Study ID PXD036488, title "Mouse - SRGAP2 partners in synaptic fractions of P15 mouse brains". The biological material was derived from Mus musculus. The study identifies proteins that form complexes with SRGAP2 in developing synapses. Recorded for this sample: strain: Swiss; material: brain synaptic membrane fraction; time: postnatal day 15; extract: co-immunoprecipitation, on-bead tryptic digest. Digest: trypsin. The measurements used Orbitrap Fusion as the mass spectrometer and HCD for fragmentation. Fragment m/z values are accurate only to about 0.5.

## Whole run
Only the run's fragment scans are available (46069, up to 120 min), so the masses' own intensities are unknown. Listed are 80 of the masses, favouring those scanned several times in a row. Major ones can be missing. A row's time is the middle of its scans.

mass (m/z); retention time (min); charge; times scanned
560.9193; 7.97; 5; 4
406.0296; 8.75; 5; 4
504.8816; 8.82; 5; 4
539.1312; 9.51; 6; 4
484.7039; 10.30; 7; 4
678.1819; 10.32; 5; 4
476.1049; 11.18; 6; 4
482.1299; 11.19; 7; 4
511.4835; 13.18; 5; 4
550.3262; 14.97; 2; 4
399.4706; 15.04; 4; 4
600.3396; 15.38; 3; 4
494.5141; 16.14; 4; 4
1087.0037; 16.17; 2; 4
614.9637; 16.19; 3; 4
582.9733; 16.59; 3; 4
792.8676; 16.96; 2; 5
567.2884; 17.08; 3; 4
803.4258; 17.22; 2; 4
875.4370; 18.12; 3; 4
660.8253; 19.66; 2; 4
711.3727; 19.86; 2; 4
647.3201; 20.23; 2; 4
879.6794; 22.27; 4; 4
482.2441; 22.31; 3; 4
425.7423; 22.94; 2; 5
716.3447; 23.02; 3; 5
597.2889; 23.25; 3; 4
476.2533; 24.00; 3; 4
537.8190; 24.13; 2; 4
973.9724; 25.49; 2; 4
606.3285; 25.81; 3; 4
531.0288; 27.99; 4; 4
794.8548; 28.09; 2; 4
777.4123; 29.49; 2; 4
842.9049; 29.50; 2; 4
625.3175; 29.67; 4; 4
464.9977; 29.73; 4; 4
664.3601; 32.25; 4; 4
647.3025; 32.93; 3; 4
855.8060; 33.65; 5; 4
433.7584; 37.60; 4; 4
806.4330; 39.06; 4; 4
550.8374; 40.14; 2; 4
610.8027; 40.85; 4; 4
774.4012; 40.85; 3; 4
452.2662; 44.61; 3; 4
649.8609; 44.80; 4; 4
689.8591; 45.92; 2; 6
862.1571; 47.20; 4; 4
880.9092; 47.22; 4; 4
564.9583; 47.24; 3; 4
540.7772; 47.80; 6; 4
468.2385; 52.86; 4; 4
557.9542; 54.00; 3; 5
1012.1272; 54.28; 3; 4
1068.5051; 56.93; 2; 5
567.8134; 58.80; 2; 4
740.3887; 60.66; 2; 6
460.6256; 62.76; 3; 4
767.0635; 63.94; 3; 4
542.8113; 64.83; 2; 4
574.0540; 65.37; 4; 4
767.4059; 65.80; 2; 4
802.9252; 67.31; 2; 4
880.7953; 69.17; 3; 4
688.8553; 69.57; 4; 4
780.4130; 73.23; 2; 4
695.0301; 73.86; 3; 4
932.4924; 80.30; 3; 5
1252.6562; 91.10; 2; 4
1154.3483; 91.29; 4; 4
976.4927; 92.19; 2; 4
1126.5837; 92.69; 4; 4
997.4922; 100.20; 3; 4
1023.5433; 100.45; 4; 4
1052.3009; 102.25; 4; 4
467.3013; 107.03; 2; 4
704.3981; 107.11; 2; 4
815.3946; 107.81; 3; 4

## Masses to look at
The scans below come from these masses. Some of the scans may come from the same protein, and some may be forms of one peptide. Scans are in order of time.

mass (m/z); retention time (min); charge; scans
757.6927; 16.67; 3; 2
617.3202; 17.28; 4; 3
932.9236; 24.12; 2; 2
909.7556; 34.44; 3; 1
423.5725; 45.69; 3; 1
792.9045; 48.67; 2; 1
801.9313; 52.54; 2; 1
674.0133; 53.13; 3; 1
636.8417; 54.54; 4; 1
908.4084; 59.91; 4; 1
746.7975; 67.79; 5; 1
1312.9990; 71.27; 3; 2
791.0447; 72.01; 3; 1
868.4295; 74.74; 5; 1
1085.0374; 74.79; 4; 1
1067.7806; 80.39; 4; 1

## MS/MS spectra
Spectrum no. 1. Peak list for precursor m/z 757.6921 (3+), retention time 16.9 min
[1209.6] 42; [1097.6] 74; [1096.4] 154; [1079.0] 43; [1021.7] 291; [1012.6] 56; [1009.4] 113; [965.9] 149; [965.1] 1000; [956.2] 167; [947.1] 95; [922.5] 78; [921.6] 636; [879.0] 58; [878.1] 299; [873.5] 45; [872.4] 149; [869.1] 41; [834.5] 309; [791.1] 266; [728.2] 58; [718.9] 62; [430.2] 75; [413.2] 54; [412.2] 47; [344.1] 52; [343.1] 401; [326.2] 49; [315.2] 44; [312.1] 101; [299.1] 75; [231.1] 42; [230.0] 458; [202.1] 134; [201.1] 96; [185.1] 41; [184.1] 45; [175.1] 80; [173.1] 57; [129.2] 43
Fragment assignments: 175.1 y1, 202.1 a2, 230.0 b2, 312.1 y2, 315.2 a3, 326.2 b3-NH3, 343.1 b3, 412.2 b4-H2O, 413.2 b4-NH3, 430.2 b4, 718.9 y13²⁺, 728.2 y6, 791.1 y15²⁺, 834.5 y16²⁺, 872.4 y8, 873.5 y8 iso1, 878.1 y17²⁺, 921.6 y18²⁺, 956.2 y19-H2O²⁺, 965.1 y19²⁺, 1009.4 y9, 1012.6 y20-H2O²⁺, 1021.7 y20²⁺, 1079.0 y21²⁺, 1096.4 y10, 1097.6 y10 iso1, 1209.6 y11
Top candidate: NDLSSSSGSLNLSHGSSSLEHR (prob. 99%)

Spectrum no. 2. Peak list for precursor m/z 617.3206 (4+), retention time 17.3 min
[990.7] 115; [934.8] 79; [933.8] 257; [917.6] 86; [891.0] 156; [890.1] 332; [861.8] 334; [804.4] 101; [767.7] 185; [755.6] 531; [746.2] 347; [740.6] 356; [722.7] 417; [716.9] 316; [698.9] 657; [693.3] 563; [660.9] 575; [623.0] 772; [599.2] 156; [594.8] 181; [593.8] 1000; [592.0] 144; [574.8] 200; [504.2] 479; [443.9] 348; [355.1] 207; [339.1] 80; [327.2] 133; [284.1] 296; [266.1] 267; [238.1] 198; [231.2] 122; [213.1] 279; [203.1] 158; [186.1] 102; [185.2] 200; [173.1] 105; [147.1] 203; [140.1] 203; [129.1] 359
Fragment assignments: 129.1 y1-H2O, 147.1 y1, 203.1 a2, 213.1 b2-H2O, 231.2 b2, 284.1 b3-H2O, 355.1 b4-H2O, 443.9 y8²⁺, 504.2 y14³⁺, 574.8 y16³⁺, 593.8 y17³⁺ or y11²⁺, 623.0 y18³⁺, 660.9 y19³⁺, 698.9 y20³⁺, 722.7 y21³⁺, 746.2 y22³⁺, 755.6 y14²⁺, 861.8 y16²⁺, 890.1 y17²⁺, 933.8 y18²⁺, 990.7 y19²⁺
Top candidate: ETAANNSGPDPVKAVETRPSGLQK (prob. 99%)

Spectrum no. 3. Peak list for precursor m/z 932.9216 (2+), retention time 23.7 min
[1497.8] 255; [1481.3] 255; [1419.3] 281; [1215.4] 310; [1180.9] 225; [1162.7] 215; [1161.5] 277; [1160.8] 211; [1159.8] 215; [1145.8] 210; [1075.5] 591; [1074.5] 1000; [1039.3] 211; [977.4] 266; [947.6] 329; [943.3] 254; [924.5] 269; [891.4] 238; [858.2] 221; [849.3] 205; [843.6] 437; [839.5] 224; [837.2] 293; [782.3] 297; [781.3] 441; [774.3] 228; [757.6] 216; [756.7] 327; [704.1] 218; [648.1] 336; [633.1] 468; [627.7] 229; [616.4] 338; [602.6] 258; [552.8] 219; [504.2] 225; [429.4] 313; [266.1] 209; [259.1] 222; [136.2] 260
Fragment assignments: 504.2 b4, 633.1 b5, 704.1 b6, 774.3 b7-NH3 or y15²⁺, 781.3 y7, 977.4 y9, 1074.5 y10, 1075.5 y10 iso1, 1161.5 y11, 1162.7 y11 iso1
Top candidate: (ac)-M(ox)EQGEASPPVPAEHEAK (prob. 90%)

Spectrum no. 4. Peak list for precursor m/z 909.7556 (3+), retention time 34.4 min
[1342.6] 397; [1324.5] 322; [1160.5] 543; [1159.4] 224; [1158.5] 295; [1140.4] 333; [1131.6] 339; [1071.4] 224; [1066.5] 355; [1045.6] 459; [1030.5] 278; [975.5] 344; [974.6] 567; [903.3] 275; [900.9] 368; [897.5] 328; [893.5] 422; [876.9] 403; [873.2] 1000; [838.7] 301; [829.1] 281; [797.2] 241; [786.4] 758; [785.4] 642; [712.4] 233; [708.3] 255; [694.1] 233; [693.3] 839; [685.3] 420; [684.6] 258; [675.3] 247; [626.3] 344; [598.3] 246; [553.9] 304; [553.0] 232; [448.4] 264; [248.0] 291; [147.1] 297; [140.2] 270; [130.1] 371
Fragment assignments: 448.4 y4, 598.3 b5, 684.6 y13-H2O²⁺, 685.3 b6, 693.3 y13²⁺, 785.4 y15²⁺, 786.4 y7, 829.1 y16²⁺, 974.6 y9, 975.5 y9 iso1, 1045.6 y10, 1071.4 b10, 1140.4 b22²⁺ or b11-H2O, 1158.5 b11, 1159.4 b11 iso1, 1160.5 y11, 1342.6 b13
Top candidate: SLHEMSPSDSSPSPQDATSPQLATTR (prob. 90%)

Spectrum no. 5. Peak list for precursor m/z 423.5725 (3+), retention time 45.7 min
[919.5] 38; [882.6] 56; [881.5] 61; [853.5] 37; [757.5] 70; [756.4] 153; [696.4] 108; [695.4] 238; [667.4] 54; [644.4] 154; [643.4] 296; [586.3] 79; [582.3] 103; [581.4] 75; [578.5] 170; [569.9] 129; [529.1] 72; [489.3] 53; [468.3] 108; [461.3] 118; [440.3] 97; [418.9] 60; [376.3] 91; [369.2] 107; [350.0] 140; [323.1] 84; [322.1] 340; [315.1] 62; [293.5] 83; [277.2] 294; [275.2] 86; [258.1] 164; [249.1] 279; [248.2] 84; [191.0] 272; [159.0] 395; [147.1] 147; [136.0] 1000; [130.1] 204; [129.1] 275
Fragment assignments: 129.1 y1-H2O, 136.0 imm Y, 147.1 y1, 159.0 imm W, 248.2 y2, 293.5 y5²⁺, 322.1 a2 or y6²⁺, 350.0 b2, 369.2 y9³⁺, 376.3 y3, 489.3 y4, 586.3 y5, 643.4 y6, 644.4 y6 iso1, 756.4 y7, 757.5 y7 iso1, 919.5 y8
Top candidate: YWYLGPLKTK (prob. 99%)

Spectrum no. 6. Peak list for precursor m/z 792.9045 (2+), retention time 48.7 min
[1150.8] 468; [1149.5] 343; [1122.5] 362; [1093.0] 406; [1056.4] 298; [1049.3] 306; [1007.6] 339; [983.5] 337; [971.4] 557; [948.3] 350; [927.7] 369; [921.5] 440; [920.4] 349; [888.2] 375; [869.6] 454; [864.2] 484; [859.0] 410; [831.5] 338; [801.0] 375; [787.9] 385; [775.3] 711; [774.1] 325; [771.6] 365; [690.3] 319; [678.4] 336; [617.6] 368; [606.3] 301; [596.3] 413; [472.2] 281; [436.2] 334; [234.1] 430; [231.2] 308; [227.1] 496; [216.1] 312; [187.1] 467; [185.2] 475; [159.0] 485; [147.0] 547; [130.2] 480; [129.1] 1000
Fragment assignments: 129.1 y1-H2O, 147.0 y1, 159.0 imm W, 216.1 a2, 227.1 b2-NH3, 234.1 y2, 436.2 y4, 678.4 b6, 864.2 b7, 921.5 b8, 1149.5 b10
Top candidate: SRFSSLWGLDTTSK (prob. 90%)

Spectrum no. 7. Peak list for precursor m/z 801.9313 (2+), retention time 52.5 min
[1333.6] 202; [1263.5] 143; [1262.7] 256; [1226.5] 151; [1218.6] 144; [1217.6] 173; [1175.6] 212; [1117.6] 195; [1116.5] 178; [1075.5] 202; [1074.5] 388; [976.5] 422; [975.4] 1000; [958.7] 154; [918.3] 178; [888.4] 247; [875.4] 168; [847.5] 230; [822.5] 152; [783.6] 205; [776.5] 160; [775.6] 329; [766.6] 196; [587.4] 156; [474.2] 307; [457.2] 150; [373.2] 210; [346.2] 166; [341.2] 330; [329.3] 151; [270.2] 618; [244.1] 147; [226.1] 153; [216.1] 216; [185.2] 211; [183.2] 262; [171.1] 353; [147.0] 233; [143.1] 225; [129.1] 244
Fragment assignments: 129.1 y1-H2O, 143.1 a2, 147.0 y1, 171.1 b2, 270.2 b3, 329.3 y3-NH3, 341.2 b4, 346.2 y3, 457.2 y4-NH3, 474.2 y4, 587.4 y5, 847.5 y7, 975.4 y9, 976.5 y9 iso1, 1074.5 y10, 1075.5 y10 iso1, 1175.6 y11, 1262.7 y12, 1263.5 y12 iso1, 1333.6 y13
Top candidate: GLVASTVGAMEIQQAK (prob. 99%)

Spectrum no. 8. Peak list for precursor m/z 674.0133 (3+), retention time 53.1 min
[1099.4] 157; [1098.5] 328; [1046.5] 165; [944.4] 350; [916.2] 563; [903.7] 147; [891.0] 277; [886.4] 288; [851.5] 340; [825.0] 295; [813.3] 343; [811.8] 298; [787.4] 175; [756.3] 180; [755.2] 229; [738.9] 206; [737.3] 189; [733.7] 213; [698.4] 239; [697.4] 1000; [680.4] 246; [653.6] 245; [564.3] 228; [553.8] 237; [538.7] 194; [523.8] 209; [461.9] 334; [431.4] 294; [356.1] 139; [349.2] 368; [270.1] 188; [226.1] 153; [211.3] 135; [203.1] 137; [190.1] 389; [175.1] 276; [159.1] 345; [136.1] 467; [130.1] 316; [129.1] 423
Fragment assignments: 175.1 y1, 190.1 b1, 349.2 y7²⁺, 461.9 y10²⁺, 680.4 y7-NH3, 697.4 y7, 698.4 y7 iso1, 737.3 b15-H2O²⁺, 787.4 a7, 851.5 y18²⁺, 916.2 y19²⁺, 944.4 b8, 1098.5 b10, 1099.4 b10 iso1
Top candidate: (ac)-M(ox)ESGPRVEPGPGAPAAVLAR (prob. 90%)

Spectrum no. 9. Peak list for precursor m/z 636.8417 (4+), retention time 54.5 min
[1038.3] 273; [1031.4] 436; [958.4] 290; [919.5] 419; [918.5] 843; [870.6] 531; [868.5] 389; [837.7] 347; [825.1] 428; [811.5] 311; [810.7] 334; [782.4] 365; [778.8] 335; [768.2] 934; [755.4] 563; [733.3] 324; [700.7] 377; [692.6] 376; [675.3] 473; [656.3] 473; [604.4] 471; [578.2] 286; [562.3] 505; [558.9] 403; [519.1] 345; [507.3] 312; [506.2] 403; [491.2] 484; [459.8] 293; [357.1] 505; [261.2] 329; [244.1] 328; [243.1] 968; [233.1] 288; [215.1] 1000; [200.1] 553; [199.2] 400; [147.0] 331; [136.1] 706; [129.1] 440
Fragment assignments: 136.1 imm Y, 147.0 y1, 215.1 a2, 243.1 b2, 357.1 b3, 459.8 y8²⁺, 519.1 y5, 656.3 y6, 755.4 y7, 768.2 y20³⁺, 778.8 y14²⁺, 918.5 y8, 919.5 y8 iso1, 1031.4 y9, 1038.3 y18²⁺
Top candidate: IENIYIRSEPVAQIYVHGDSLK (prob. 99%)

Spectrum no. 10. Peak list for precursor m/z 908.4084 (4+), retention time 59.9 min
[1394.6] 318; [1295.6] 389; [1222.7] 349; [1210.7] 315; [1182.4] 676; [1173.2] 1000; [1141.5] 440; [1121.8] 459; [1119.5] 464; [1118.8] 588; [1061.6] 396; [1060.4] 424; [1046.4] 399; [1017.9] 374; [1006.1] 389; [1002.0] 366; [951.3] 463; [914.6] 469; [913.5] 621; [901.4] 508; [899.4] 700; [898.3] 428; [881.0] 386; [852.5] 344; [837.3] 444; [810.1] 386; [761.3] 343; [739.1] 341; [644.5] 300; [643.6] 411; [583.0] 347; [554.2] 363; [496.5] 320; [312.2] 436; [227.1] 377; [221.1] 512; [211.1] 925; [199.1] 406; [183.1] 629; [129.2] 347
Fragment assignments: 129.2 y1-H2O, 739.1 y6, 913.5 y8, 1060.4 y9, 1118.8 y20²⁺ or b32³⁺, 1173.2 b23²⁺, 1182.4 b12, 1295.6 b13, 1394.6 b14
Top candidate: KSDGVFSDTSSAIVPSTHMPDANPEFSSGEM(ox)QMK (prob. 30%); alternatively KSDGVFSDTSSAIVPSTHMPDANPEFSSGEMQM(ox)K (prob. 25%)

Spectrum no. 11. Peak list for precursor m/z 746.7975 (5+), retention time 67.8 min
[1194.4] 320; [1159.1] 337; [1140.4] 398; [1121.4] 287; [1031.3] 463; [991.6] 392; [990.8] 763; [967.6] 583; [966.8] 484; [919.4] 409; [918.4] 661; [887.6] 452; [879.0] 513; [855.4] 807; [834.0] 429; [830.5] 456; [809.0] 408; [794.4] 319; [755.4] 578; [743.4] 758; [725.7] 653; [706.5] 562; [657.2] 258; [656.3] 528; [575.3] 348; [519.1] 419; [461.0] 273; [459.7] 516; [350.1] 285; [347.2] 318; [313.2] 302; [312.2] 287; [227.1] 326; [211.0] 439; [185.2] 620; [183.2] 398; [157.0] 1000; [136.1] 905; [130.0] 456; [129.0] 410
Compared with scan 9, this peptide measures about 1185.61 Da heavier. The peaks in common include that scan's y5, y6, y7, y8 and y9.
Fragment assignments: 129.0 y1-H2O, 136.1 imm Y, 157.0 a2, 185.2 b2, 313.2 b3, 347.2 y3, 519.1 y5, 656.3 y6, 657.2 y6 iso1, 755.4 y7, 918.4 y8, 919.4 y8 iso1, 966.8 b17²⁺ or y25³⁺, 990.8 y26³⁺, 1031.3 y9, 1121.4 y29³⁺
Top candidate: LAQGEYVAPEKIENIYIRSEPVAQIYVHGDSLK (prob. 90%)

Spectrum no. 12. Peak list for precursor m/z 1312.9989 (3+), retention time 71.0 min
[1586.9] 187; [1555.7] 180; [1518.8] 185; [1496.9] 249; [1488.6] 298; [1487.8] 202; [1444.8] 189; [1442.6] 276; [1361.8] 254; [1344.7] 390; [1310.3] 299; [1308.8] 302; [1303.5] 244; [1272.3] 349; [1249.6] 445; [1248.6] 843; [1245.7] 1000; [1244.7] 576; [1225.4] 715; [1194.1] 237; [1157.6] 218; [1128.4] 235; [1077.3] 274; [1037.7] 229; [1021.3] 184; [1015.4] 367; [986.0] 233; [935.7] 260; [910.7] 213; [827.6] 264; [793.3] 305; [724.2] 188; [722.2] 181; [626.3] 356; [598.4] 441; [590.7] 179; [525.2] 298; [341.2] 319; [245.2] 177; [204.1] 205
Fragment assignments: 525.2 y5, 626.3 y6, 793.3 b15²⁺, 935.7 y9, 1037.7 b20²⁺, 1077.3 b21-H2O²⁺ or b21-NH3²⁺, 1128.4 y22²⁺, 1194.1 b23-H2O²⁺ or y35-H2O³⁺, 1225.4 y24²⁺, 1248.6 y12, 1249.6 y12 iso1, 1303.5 b12, 1344.7 b26²⁺, 1442.6 y14-H2O or b28-NH3²⁺, 1487.8 b14
Top candidate: IPQEPRPSPEGDPSPPPPPTPM(ox)SALVPDTPPDTPPALK as its M+1 isotope (prob. 55%)

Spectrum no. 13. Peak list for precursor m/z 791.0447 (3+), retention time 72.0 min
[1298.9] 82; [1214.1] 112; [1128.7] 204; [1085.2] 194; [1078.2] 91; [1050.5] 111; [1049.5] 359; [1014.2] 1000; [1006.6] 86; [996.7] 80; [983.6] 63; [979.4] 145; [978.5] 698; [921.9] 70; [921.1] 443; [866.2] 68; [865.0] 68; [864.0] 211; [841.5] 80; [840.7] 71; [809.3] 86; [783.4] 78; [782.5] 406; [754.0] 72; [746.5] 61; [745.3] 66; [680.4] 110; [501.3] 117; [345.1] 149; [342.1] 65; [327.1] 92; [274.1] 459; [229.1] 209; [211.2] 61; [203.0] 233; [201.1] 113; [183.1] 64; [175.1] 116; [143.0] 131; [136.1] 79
Fragment assignments: 136.1 imm Y, 175.1 y1, 203.0 b2, 274.1 b3, 327.1 b4-H2O, 345.1 b4, 501.3 y4, 680.4 y12²⁺, 745.3 y6, 754.0 y13²⁺, 782.5 y14²⁺, 864.0 y15²⁺, 921.1 y16²⁺, 978.5 y17²⁺, 1014.2 y18²⁺, 1049.5 y19²⁺, 1085.2 y20²⁺
Top candidate: SDAAADNYGFLLSSVDEDGIRR (prob. 99%)

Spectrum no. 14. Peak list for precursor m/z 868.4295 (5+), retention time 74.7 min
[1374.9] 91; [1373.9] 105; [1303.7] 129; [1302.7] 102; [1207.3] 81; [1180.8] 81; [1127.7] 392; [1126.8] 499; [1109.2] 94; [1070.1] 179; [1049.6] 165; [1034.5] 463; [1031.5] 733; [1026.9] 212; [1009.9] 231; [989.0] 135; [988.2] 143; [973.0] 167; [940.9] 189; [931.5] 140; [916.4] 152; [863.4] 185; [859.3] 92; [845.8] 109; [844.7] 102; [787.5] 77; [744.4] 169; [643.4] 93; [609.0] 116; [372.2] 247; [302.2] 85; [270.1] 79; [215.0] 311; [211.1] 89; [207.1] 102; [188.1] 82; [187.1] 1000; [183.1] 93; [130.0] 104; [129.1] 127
Fragment assignments: 129.1 y1-H2O, 187.1 a2, 215.0 b2, 302.2 b3, 372.2 y3, 643.4 y6, 744.4 y7, 863.4 b8-NH3, 916.4 y25³⁺, 1034.5 y29³⁺, 1109.2 y20²⁺, 1126.8 b31³⁺, 1302.7 y12, 1373.9 y25²⁺
Top candidate: TLSFDTSKLNQPGSIVDEGEHSFGRQSDPFTNVTASLPQK as its M+3 isotope (prob. 40%); alternatively TLSFDTSKLNQPGSIVDEGEHSFGRQSDPFTN(deam)VTASLPQK as its M+2 isotope (prob. 25%); alternatively TLSFDTSKLN(deam)QPGSIVDEGEHSFGRQSDPFTNVTASLPQK as its M+2 isotope (prob. 15%)

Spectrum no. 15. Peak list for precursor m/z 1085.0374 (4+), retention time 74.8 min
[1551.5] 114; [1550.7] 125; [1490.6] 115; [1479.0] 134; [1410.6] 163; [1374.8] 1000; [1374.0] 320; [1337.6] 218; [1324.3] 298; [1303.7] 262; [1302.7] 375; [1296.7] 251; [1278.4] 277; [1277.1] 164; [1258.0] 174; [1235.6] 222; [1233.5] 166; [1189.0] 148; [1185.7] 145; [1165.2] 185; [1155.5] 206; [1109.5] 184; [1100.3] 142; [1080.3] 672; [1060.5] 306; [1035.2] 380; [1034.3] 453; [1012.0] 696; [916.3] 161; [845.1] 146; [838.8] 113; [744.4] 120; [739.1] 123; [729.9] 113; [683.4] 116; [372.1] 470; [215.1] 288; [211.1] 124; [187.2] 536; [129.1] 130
Fragment assignments: 129.1 y1-H2O, 187.2 a2, 215.1 b2, 372.1 y3, 739.1 b14²⁺, 744.4 y7, 845.1 b16²⁺ or y23³⁺, 916.3 y25³⁺, 1012.0 b28³⁺, 1034.3 y29³⁺, 1060.5 b20²⁺, 1080.3 precursor-H2O⁴⁺, 1100.3 y20-H2O²⁺, 1109.5 y20²⁺, 1235.6 b11, 1296.7 y36³⁺, 1302.7 y12, 1303.7 y12 iso1, 1324.3 y24²⁺, 1374.0 y25²⁺, 1550.7 y29²⁺
Top candidate: TLSFDTSKLNQPGSIVDEGEHSFGRQSDPFTNVTASLPQK as its M+2 isotope (prob. 90%)

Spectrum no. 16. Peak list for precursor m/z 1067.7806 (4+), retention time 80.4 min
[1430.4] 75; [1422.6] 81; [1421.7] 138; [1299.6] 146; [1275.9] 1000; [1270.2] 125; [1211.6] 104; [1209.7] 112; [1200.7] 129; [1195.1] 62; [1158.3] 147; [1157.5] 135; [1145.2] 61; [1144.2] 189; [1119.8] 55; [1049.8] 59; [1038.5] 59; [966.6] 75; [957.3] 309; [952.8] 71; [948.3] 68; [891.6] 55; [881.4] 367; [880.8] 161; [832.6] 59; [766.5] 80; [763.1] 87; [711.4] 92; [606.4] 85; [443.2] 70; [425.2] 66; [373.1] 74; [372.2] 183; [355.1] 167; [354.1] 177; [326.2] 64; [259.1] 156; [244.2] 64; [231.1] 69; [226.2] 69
Fragment assignments: 226.2 y2-H2O, 231.1 a2, 244.2 y2, 259.1 b2, 354.1 b3-H2O, 372.2 b3, 425.2 b4-H2O, 443.2 b4, 606.4 y11²⁺, 711.4 y13²⁺, 1158.3 y32³⁺ or b32-H2O³⁺, 1211.6 y11, 1270.2 y35-H2O³⁺, 1275.9 y35³⁺, 1299.6 y36³⁺, 1421.7 y13, 1422.6 y13 iso1
Top candidate: EELAPQEPQWSLPSKEMPGSLVN(deam)GLQPLPAHQENGFSPK (prob. 30%); alternatively EELAPQEPQ(deam)WSLPSKEMPGSLVNGLQPLPAHQENGFSPK (prob. 20%); alternatively EELAPQ(deam)EPQWSLPSKEMPGSLVNGLQPLPAHQENGFSPK (prob. 20%); alternatively EELAPQEPQWSLPSKEMPGSLVNGLQPLPAHQENGFSPK as its M+1 isotope (prob. 15%)

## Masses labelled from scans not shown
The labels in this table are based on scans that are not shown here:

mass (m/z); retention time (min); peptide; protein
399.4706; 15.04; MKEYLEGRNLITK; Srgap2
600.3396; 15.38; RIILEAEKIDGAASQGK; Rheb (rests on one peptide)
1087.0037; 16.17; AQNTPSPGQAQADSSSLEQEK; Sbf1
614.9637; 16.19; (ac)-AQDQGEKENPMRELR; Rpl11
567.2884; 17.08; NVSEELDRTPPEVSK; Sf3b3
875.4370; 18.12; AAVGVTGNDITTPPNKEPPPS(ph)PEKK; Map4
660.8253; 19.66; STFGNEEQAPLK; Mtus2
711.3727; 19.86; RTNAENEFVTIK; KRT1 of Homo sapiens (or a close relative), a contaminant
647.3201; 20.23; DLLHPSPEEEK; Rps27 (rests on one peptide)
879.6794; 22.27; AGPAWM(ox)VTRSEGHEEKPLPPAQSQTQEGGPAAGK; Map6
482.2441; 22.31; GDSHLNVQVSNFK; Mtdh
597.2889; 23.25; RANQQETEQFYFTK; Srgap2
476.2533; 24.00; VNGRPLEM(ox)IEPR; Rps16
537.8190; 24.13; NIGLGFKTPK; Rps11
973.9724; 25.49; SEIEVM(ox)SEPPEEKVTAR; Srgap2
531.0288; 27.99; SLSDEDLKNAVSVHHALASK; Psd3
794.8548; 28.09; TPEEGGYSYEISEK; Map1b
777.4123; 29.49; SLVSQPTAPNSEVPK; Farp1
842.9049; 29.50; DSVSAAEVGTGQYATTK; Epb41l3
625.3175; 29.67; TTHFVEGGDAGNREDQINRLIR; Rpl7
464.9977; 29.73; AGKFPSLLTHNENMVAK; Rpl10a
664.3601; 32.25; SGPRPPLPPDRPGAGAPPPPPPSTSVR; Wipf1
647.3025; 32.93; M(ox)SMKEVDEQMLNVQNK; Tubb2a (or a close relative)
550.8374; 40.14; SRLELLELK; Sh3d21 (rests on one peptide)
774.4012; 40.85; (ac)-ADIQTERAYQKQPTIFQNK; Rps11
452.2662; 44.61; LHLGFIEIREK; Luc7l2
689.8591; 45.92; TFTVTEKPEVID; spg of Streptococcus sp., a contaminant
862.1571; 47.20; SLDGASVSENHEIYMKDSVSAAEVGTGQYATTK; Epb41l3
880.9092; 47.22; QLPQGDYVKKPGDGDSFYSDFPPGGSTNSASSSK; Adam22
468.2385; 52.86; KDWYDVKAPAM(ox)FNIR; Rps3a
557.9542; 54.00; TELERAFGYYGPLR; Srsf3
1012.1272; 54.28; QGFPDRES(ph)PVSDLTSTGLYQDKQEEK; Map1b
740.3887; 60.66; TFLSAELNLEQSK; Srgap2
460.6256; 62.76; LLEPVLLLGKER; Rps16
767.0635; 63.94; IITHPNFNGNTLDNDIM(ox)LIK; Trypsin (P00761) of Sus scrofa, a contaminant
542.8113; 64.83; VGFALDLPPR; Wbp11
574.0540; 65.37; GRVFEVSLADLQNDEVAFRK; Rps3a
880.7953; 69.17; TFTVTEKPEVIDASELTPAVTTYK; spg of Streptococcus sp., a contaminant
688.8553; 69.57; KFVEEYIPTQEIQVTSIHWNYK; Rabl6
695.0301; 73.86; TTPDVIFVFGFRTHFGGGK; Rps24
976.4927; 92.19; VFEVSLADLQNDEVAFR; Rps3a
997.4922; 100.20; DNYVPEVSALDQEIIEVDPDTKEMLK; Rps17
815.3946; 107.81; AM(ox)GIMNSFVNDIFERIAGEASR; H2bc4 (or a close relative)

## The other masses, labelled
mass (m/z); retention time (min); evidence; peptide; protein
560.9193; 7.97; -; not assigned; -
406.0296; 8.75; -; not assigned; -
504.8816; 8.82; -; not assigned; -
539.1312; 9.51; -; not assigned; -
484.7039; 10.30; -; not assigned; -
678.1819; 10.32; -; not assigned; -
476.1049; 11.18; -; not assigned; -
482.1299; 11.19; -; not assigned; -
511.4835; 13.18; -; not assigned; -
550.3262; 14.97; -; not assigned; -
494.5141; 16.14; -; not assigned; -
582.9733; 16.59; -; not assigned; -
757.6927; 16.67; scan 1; NDLSSSSGSLNLSHGSSSLEHR; Arhgef10
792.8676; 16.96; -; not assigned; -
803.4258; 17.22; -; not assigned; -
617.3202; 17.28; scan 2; ETAANNSGPDPVKAVETRPSGLQK; Map7d1
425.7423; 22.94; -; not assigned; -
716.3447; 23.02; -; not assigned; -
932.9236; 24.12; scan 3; (ac)-M(ox)EQGEASPPVPAEHEAK; Arhgef10
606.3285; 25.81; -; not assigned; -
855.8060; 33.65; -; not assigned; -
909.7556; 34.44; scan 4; SLHEMSPSDSSPSPQDATSPQLATTR; Tiam1
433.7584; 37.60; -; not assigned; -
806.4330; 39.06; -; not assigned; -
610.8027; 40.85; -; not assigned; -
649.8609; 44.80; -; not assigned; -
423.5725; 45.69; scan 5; YWYLGPLKTK; Agk
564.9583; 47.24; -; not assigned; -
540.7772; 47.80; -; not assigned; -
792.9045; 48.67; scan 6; SRFSSLWGLDTTSK; Tiam1
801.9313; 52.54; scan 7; GLVASTVGAMEIQQAK; Arhgef10
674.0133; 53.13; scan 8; (ac)-M(ox)ESGPRVEPGPGAPAAVLAR; Map7d1
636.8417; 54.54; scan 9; IENIYIRSEPVAQIYVHGDSLK; Acsl6
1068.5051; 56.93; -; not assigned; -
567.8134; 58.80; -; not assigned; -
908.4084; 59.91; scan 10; KSDGVFSDTSSAIVPSTHMPDANPEFSSGEM(ox)QMK (only a guess); Rab11fip2, if the peptide is right
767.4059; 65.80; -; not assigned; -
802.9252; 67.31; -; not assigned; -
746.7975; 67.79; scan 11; LAQGEYVAPEKIENIYIRSEPVAQIYVHGDSLK; Acsl6
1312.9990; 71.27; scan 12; IPQEPRPSPEGDPSPPPPPTPM(ox)SALVPDTPPDTPPALK as its M+1 isotope (uncertain); Map7d1, if the peptide is right
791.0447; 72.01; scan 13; SDAAADNYGFLLSSVDEDGIRR; Tiam1
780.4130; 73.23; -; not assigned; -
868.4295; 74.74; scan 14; TLSFDTSKLNQPGSIVDEGEHSFGRQSDPFTNVTASLPQK as its M+3 isotope (only a guess); Rab11fip2, if the peptide is right
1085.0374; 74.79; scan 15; TLSFDTSKLNQPGSIVDEGEHSFGRQSDPFTNVTASLPQK as its M+2 isotope; Rab11fip2
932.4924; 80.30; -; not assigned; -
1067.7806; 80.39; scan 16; EELAPQEPQWSLPSKEMPGSLVN(deam)GLQPLPAHQENGFSPK (only a guess); Map7d1, if the peptide is right
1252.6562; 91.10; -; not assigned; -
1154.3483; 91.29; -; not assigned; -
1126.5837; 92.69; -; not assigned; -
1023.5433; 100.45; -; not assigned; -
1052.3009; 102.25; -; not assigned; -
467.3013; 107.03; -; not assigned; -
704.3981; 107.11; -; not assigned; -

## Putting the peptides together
- Scans 1, 3 and 7: 3 peptides of Rho guanine nucleotide exchange factor 10 (Arhgef10, Q8C033). These scans cover residues 1-17, 300-315 and 1254-1275 of its 1345 residues.
- Scans 2 and 8: 2 peptides of MAP7 domain-containing protein 1 (Map7d1, A2AJI0). These scans cover residues 1-20 and 740-763 of its 846 residues. Scans 12 and 16 may belong here too.
- Scans 4, 6 and 13: 3 peptides of Rho guanine nucleotide exchange factor TIAM1 (Tiam1, Q60610). These scans cover residues 691-704, 851-872 and 1008-1033 of its 1591 residues.
- Scans 9 and 11: 2 peptides of Long-chain-fatty-acid--CoA ligase 6 (Acsl6, Q91WC3). These scans cover residues 562-594 of its 697 residues.